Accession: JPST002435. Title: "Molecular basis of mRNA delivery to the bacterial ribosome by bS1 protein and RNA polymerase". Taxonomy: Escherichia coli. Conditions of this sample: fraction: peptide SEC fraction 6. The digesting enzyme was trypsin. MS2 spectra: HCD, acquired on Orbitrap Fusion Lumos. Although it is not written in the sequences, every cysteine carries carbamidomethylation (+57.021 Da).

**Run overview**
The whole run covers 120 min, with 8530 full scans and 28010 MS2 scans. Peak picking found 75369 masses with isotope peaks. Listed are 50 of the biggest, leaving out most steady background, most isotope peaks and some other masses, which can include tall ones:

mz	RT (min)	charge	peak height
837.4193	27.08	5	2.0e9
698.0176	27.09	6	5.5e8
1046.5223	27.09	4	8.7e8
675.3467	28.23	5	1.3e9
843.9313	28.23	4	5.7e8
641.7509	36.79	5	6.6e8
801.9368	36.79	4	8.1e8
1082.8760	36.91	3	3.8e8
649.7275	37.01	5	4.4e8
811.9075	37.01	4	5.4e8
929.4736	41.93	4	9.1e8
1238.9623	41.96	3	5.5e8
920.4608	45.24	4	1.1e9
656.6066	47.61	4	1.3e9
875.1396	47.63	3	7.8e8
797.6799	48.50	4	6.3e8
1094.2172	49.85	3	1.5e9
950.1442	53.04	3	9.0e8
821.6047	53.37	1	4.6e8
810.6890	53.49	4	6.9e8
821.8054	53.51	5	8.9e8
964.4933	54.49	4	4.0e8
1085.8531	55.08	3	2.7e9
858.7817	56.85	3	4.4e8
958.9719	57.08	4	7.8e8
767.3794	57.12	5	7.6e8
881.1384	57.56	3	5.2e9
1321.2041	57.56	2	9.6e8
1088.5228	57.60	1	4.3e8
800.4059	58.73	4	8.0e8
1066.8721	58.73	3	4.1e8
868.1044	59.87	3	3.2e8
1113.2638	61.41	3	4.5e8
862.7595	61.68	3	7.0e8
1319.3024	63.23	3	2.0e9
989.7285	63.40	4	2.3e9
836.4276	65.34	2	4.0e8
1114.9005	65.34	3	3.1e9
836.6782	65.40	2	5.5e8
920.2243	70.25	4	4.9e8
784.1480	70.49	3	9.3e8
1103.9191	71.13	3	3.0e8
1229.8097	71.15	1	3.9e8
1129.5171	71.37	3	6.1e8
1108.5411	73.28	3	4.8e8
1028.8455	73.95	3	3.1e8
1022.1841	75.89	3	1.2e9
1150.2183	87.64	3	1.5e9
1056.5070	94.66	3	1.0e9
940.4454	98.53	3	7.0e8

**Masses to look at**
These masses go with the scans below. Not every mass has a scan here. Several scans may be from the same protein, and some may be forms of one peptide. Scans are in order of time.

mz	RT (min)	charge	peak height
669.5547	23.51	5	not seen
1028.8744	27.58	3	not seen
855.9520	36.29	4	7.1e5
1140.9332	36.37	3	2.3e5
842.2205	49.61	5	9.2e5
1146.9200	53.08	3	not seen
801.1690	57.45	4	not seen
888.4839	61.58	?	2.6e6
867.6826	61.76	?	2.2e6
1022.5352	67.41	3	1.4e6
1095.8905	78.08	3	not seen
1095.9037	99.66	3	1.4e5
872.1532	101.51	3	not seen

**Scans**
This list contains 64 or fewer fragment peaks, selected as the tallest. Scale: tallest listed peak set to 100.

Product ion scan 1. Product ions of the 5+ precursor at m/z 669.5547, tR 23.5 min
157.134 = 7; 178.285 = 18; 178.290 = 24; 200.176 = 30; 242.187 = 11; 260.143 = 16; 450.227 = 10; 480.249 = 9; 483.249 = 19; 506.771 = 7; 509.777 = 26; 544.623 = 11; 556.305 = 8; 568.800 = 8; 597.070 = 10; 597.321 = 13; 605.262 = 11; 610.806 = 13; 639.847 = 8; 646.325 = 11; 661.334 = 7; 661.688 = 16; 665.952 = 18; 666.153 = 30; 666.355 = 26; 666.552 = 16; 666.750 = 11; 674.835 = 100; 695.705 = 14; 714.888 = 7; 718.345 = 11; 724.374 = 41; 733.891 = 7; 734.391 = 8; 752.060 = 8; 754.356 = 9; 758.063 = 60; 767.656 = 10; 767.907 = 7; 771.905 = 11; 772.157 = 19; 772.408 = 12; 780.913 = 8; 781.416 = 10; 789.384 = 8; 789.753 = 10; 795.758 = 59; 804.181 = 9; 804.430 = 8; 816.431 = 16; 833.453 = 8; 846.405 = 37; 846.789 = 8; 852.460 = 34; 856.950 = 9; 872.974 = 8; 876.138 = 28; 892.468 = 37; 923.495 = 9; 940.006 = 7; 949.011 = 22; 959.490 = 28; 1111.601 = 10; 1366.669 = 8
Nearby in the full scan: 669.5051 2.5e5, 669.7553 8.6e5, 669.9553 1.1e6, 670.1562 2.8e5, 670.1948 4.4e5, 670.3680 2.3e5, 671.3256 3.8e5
Peak labels:
260.143 b2
450.227 y12 3+
480.249 b9 2+
483.249 y13 3+
509.777 y8 2+
544.623 y15 3+
605.262 b5
610.806 y10 2+
646.325 y11 2+
661.688 y18 3+
665.952 precursor-H2O 5+
666.153 precursor-NH3 5+
666.355 precursor-NH3 5+ isotope
666.552 precursor-NH3 5+ 2nd isotope
666.750 precursor-NH3 5+ 3rd isotope
674.835 y12 2+
718.345 b6
724.374 y13 2+
758.063 y21 3+
771.905 y14-H2O 2+
772.408 y14-H2O 2+ isotope
780.913 y14 2+
781.416 y14 2+ isotope
789.384 b7
795.758 y22 3+
816.431 y15 2+
833.453 y23 3+
846.405 b8
852.460 y24 3+
856.950 b16 2+
872.974 y16 2+
876.138 y25 3+
892.468 b17 2+
923.495 y17 2+
940.006 b18-H2O 2+
949.011 b18 2+
959.490 b9
Best candidate: MKETDIAGILTSTHTIALVGASDKPDRPSYR (prob. 0.99)
Source protein: Uncharacterized protein YccU (yccU, P75874)

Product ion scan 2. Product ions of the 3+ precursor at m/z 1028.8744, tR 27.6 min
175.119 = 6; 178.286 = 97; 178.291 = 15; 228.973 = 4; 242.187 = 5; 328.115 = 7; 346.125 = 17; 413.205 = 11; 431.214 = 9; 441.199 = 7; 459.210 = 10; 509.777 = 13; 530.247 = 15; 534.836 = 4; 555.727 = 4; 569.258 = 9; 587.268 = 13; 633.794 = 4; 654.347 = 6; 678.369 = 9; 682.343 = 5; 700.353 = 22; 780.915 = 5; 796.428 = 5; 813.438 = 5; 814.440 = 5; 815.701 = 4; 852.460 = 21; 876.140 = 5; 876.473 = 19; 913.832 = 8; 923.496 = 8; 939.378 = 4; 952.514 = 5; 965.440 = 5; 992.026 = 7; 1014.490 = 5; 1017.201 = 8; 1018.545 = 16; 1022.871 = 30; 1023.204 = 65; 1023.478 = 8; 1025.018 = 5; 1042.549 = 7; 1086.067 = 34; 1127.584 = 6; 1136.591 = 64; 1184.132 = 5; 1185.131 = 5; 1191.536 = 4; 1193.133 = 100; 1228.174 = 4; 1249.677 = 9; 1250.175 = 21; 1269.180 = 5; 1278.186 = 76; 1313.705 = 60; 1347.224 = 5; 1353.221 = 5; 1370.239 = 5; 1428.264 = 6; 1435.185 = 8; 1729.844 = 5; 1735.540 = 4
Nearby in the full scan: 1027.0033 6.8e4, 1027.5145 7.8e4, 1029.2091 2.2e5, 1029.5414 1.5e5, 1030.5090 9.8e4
Relative to scan 1, this peptide measures about 259.14 Da lighter. Recurring here: that scan's y8 2+, y14 2+ and y17 2+. Shifted by that mass: scan 1's b5 to 346.125 (b3 here), b6 to 459.210 (b4 here), b7 to 530.247 (b5 here), b8 to 587.268 (b6 here), b9 to 700.353 (b7 here).
Peak labels:
175.119 y1
328.115 b3-H2O
346.125 b3
431.214 a4
441.199 b4-H2O
459.210 b4
509.777 y8 2+
530.247 b5
569.258 b6-H2O
587.268 b6
678.369 y5
682.343 b7-H2O
700.353 b7
780.915 y14 2+
813.438 b8
814.440 b8 isotope
913.832 y26 3+
923.496 y17 2+
992.026 y18 2+
1018.545 y8
1022.871 precursor-H2O 3+
1023.204 precursor-NH3 3+
1042.549 y19 2+
1086.067 y20 2+
1127.584 y21-H2O 2+
1136.591 y21 2+
1184.132 y22-H2O 2+
1193.133 y22 2+
1249.677 y23 2+
1250.175 y23 2+ isotope
1269.180 y24-H2O 2+
1278.186 y24 2+
1313.705 y25 2+
1370.239 y26 2+
Best candidate: ETDIAGILTSTHTIALVGASDKPDRPSYR (prob. 0.99)
Source protein: Uncharacterized protein YccU (yccU, P75874)

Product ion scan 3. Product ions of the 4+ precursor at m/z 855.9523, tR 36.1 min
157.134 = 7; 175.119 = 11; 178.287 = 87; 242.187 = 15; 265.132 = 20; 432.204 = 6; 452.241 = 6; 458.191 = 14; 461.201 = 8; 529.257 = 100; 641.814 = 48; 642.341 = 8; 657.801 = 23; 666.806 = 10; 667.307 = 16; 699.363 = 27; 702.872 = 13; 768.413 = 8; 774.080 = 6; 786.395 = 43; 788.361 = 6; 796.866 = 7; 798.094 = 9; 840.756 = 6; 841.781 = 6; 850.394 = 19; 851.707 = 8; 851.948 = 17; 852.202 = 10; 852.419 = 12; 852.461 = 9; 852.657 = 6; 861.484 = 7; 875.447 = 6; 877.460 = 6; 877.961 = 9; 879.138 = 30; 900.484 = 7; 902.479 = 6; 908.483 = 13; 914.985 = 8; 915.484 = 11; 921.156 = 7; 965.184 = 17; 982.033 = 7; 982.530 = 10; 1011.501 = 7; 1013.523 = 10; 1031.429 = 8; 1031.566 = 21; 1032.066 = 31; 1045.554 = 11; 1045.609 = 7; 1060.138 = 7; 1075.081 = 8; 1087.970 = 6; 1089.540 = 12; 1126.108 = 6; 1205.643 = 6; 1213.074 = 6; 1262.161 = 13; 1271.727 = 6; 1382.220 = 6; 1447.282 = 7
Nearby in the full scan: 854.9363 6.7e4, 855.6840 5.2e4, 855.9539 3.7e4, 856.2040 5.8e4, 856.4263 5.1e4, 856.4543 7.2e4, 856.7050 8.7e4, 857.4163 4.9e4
Peak labels:
175.119 y1
265.132 y4 2+
432.204 y3
529.257 y4
642.341 y5
699.363 y6
702.872 b13 2+
786.395 y7
861.484 b8
879.138 b25 3+
982.033 b18 2+
982.530 b18 2+ isotope
1013.523 y9
1031.566 b19 2+
1032.066 b19 2+ isotope
1045.609 b10
1075.081 b20 2+
1205.643 b11
Best candidate: VTDHPLVVALCQAYGKPLVSTSANLSGLPPCR (prob. 0.90)
Source protein: Threonylcarbamoyl-AMP synthase (tsaC, Q8X8F8)

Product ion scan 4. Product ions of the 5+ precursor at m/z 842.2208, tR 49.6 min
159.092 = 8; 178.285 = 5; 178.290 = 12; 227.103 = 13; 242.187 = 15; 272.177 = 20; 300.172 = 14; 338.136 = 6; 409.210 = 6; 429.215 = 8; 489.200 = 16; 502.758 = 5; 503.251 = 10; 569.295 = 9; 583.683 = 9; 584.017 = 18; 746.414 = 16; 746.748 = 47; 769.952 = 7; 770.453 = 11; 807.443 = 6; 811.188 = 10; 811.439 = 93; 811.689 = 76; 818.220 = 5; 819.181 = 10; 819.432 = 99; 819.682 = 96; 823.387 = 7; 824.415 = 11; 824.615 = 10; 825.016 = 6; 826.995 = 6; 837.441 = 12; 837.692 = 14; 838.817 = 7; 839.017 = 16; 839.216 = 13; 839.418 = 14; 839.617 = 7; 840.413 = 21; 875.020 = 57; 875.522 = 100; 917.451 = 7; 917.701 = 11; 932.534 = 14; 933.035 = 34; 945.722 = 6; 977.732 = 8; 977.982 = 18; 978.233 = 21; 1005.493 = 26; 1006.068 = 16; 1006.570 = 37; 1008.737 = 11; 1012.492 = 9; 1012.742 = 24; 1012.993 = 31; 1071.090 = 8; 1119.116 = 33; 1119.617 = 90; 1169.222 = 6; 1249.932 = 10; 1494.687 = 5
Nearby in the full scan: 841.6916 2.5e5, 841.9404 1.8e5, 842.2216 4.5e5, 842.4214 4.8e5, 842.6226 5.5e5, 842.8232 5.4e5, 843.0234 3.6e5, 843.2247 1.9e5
Peak labels: no assignments
Best candidate: no reliable match

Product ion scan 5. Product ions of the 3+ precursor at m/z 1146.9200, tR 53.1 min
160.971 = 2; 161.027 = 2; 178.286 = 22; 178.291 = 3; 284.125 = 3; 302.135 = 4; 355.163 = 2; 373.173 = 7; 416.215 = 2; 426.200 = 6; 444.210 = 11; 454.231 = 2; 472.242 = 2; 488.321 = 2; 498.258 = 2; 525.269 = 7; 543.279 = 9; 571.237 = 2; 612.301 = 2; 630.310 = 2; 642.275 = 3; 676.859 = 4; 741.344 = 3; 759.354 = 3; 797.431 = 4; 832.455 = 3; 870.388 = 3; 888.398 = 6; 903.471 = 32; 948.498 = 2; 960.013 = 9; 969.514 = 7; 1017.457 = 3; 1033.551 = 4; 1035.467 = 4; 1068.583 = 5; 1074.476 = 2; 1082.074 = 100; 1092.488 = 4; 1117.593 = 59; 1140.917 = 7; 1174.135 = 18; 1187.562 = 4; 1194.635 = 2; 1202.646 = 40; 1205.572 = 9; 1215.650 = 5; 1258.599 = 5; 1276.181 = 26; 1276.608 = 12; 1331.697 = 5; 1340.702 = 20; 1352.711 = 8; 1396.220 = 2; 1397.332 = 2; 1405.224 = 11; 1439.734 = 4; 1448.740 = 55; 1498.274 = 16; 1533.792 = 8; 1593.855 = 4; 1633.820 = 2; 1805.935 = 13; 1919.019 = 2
Peak labels:
284.125 b3-H2O
302.135 b3
355.163 b4-H2O
373.173 b4
416.215 a5
426.200 b5-H2O
444.210 b5
454.231 internal LPDQ
488.321 y4
525.269 b6-H2O
543.279 b6
612.301 b7-H2O
630.310 b7
676.859 y11 2+
741.344 b8-H2O
759.354 b8
797.431 y13 2+
832.455 y7
870.388 b9-H2O
888.398 b9
903.471 y15 2+
960.013 y16 2+
969.514 y8
1017.457 b10-H2O
1033.551 y17 2+
1035.467 b10
1068.583 y9
1074.476 b11-H2O
1082.074 y18 2+
1092.488 b11
1117.593 y19 2+
1140.917 precursor-H2O 3+
1174.135 y20 2+
1187.562 b12-H2O
1202.646 y21 2+
1205.572 b12
1215.650 y10
1258.599 b13-H2O
1276.181 y22 2+
1276.608 b13
1331.697 y23-H2O 2+
1340.702 y23 2+
1352.711 y11
1396.220 y24-H2O 2+
1405.224 y24 2+
1439.734 y25-H2O 2+
1448.740 y25 2+
1498.274 y26 2+
1533.792 y27 2+
1593.855 y13
1633.820 b16
1805.935 y15
1919.019 y16
Best candidate: ATEAAVSEEFGLAPFLPDQIHFVHSQELLSR (prob. 0.99)
Source protein: Aspartate--ammonia ligase (asnA, P63624)

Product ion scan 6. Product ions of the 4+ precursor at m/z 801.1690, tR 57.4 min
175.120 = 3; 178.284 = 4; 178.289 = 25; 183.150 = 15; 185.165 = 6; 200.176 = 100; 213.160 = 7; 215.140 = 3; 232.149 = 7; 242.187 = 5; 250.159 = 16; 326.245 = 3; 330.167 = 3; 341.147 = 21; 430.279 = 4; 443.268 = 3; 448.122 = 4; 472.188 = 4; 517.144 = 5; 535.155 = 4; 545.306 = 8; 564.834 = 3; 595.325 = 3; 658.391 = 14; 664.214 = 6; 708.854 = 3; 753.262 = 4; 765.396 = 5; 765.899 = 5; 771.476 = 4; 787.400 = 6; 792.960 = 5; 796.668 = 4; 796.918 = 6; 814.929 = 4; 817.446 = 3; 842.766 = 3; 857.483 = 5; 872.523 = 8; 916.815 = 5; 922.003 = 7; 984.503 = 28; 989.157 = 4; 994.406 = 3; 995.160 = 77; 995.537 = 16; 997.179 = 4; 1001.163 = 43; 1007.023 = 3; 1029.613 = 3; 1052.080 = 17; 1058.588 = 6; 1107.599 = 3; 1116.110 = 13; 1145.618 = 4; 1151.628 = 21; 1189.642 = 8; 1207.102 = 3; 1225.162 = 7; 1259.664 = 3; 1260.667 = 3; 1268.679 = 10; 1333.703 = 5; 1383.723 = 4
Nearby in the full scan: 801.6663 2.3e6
Peak labels:
175.120 y1
185.165 a2
213.160 b2
326.245 b3
341.147 internal PDGA
430.279 y4
545.306 y5
595.325 b10 2+
658.391 y6
765.396 b14 2+
765.899 b14 2+ isotope
771.476 y7
796.668 precursor-H2O 4+
796.918 precursor-NH3 4+
814.929 b15 2+
872.523 y8
997.179 y28 3+
1007.023 y20 2+
1029.613 b9
1058.588 y10
1145.618 y11
1189.642 b10
1207.102 b23-H2O 2+
1268.679 b11-H2O
1383.723 b12-H2O
Best candidate: IVILPHQDLCPDGAVLEAN[Deamidated]SGETILDAALR (prob. 0.85); else IVILPHQDLCPDGAVLEANSGETILDAALR isolated at M+1 (prob. 0.05)
Either deamidation, or the instrument picked a heavier isotope.
Source protein: 2Fe-2S ferredoxin (fdx, P0A9R5)

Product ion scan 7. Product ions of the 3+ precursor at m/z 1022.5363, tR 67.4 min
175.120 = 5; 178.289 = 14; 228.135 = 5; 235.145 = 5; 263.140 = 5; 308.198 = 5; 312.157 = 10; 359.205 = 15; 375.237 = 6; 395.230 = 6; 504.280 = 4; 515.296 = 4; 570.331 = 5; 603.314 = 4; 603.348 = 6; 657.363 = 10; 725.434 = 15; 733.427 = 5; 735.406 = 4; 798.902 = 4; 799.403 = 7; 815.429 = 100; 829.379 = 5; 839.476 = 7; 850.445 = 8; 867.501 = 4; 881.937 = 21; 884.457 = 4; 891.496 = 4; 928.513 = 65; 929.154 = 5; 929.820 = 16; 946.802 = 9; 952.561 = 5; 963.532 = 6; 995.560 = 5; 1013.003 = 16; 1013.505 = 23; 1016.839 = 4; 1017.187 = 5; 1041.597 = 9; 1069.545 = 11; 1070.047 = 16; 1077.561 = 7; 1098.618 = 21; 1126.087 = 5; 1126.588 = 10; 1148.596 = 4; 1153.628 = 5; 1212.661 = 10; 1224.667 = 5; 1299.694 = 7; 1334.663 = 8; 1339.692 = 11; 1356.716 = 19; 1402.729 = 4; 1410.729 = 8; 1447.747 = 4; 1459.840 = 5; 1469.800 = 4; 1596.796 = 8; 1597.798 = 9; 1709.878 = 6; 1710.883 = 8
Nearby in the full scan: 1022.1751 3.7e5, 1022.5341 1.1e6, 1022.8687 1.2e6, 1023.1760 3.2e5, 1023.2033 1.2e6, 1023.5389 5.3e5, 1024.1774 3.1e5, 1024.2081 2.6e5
Peak labels:
175.120 y1
235.145 a2
263.140 b2
308.198 internal PPL
312.157 internal PDV
375.237 y3
395.230 internal PPLS
504.280 y4
570.331 b5
603.348 y5
657.363 b6
735.406 y14 2+
815.429 y7
867.501 b8
928.513 y8
995.560 b9
1041.597 y9
1098.618 y10
1153.628 b11
1212.661 y11
1224.667 b12
1299.694 y12
1339.692 b13
1356.716 y13
1410.729 b14
1469.800 y14
1596.796 b16
1597.798 b16 isotope
1709.878 b17
1710.883 b17 isotope
Best candidate: YVPPLSPIQSAADAGELGSNGILPDVESLR (prob. 0.99)
Source protein: Respiratory nitrate reductase 1 beta chain (narH, P11349)

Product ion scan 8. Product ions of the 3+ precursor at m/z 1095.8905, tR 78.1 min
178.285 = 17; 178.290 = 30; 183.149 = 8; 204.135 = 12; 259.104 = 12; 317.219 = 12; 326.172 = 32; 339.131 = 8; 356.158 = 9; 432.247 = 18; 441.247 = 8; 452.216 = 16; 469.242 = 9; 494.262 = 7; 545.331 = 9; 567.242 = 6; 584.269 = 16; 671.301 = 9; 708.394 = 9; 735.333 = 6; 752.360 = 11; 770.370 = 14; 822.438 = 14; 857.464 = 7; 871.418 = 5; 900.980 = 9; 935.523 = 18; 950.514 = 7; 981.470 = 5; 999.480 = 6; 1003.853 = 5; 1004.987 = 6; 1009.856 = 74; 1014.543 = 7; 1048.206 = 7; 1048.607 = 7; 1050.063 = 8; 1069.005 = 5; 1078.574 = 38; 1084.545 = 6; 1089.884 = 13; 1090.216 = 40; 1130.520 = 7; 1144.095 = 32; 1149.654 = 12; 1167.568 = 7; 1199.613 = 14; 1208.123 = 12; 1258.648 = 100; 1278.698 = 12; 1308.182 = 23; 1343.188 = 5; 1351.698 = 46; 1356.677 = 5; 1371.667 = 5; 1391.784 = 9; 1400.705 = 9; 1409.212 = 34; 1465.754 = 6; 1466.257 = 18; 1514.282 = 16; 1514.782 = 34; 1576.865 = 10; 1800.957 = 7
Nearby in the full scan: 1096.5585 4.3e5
Peak labels:
204.135 y2
259.104 b3
317.219 y3
326.172 internal PLD
339.131 b4-NH3
356.158 b4
432.247 y4
441.247 a5
452.216 b5-NH3
469.242 b5
545.331 y5
567.242 b6-NH3
584.269 b6
671.301 b7
708.394 y6
752.360 b8-H2O
770.370 b8
822.438 y7
857.464 y15 2+
871.418 b9
900.980 y16 2+
935.523 y8
950.514 y17 2+
981.470 b10-H2O
999.480 b10
1009.856 y28 3+
1014.543 y18 2+
1048.607 y9
1050.063 y19 2+
1069.005 b21 2+
1078.574 y20 2+
1089.884 precursor-H2O 3+
1090.216 precursor-NH3 3+
1130.520 b11
1144.095 y21 2+
1149.654 y10
1167.568 b23-NH3 2+
1199.613 y22-NH3 2+
1208.123 y22 2+
1258.648 y23 2+
1278.698 y11
1308.182 y24 2+
1343.188 y25-NH3 2+
1351.698 y25 2+
1391.784 y12
1400.705 y26-NH3 2+
1409.212 y26 2+
1465.754 y27 2+
1466.257 y27 2+ isotope
1514.282 y28 2+
1514.782 y28 2+ isotope
1576.865 y14
1800.957 y16
Best candidate: SGNPLDSVTQMGAQVSHGQLETILNYIDIGK (prob. 0.99)
Source protein: Aldehyde dehydrogenase B (aldB, P37685)

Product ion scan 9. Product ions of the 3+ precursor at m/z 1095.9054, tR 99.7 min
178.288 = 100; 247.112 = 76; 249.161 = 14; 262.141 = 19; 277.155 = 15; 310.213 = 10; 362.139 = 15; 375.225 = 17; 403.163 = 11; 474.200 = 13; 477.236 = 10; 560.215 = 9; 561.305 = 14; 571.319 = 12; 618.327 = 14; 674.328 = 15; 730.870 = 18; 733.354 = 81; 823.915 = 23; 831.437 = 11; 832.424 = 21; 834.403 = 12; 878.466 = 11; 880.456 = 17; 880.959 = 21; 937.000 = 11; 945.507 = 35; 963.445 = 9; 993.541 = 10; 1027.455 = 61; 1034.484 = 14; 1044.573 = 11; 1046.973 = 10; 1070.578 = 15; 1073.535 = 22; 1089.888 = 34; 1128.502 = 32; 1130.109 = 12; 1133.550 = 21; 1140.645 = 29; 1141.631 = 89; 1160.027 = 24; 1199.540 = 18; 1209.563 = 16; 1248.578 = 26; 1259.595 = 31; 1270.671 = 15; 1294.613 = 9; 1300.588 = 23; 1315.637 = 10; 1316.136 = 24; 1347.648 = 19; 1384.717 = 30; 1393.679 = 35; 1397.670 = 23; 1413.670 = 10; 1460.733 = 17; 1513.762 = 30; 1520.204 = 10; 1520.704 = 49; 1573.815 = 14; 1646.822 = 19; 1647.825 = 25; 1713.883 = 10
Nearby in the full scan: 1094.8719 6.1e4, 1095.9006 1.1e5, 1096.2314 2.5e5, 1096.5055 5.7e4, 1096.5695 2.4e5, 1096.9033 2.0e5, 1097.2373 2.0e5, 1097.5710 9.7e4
Peak labels:
249.161 a2
262.141 y2
277.155 b2
310.213 internal PVL
375.225 y3
477.236 b4
561.305 y4
618.327 y5
831.437 y7
834.403 b8
963.445 b9
1034.484 b10
1133.550 b11
1140.645 y10
1248.578 b12
1347.648 b13
1460.733 b14
1573.815 b15
Best candidate: YIEASAAQEAVDVLLSLENEPVLVNGWIDK (prob. 0.99)
Source protein: Macrodomain Ter protein (matP, P0A8N1)

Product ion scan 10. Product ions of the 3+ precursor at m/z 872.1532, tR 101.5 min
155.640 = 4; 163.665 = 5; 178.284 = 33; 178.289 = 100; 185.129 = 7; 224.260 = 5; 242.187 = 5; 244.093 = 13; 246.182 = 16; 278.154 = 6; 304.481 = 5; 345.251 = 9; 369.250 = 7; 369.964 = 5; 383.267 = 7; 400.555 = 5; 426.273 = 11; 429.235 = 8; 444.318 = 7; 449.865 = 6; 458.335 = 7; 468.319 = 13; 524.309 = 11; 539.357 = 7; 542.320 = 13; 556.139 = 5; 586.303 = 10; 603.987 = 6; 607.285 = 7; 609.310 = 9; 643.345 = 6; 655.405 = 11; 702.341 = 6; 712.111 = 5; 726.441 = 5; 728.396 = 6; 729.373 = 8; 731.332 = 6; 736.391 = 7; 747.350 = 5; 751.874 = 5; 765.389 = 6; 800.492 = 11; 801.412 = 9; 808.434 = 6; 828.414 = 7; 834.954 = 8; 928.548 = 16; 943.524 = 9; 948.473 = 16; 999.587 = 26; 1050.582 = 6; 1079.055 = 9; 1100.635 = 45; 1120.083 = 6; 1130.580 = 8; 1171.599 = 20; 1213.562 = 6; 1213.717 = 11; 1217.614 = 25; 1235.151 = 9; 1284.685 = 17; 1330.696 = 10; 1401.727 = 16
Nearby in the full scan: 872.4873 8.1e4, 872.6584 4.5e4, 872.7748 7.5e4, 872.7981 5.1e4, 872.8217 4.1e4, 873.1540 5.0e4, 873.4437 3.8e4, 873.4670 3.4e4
Peak labels:
185.129 b2
246.182 y2
345.251 y3
369.250 b4
458.335 y4
468.319 b5
539.357 b6
800.492 y7
928.548 y8
943.524 b10
999.587 y9
1100.635 y10
1213.717 y11
1401.727 b14
Best candidate: IAIAVAGFAESELEITAQDNLLVVK (prob. 0.99)
Source protein: Small heat shock protein IbpA (ibpA, P0C055)

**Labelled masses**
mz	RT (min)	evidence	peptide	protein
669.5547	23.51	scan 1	MKETDIAGILTSTHTIALVGASDKPDRPSYR	yccU
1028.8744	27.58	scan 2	ETDIAGILTSTHTIALVGASDKPDRPSYR	yccU
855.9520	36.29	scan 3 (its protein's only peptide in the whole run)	VTDHPLVVALCQAYGKPLVSTSANLSGLPPCR	tsaC (rests on one peptide)
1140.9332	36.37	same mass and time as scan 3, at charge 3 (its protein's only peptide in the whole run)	VTDHPLVVALCQAYGKPLVSTSANLSGLPPCR	tsaC (rests on one peptide)
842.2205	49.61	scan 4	unknown	-
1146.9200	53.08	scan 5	ATEAAVSEEFGLAPFLPDQIHFVHSQELLSR	asnA
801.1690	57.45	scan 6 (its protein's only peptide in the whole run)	IVILPHQDLCPDGAVLEAN[Deamidated]SGETILDAALR	fdx (rests on one peptide)
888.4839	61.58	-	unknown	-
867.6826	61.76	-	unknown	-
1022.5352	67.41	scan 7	YVPPLSPIQSAADAGELGSNGILPDVESLR	narH
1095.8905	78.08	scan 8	SGNPLDSVTQMGAQVSHGQLETILNYIDIGK	aldB
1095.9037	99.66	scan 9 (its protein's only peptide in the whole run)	YIEASAAQEAVDVLLSLENEPVLVNGWIDK	matP (rests on one peptide)
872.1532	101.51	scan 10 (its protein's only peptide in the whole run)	IAIAVAGFAESELEITAQDNLLVVK	ibpA (rests on one peptide)

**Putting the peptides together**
- Scans 1 and 2: 2 peptides of Uncharacterized protein YccU (yccU, P75874). These scans cover residues 1-31 of its 137 residues.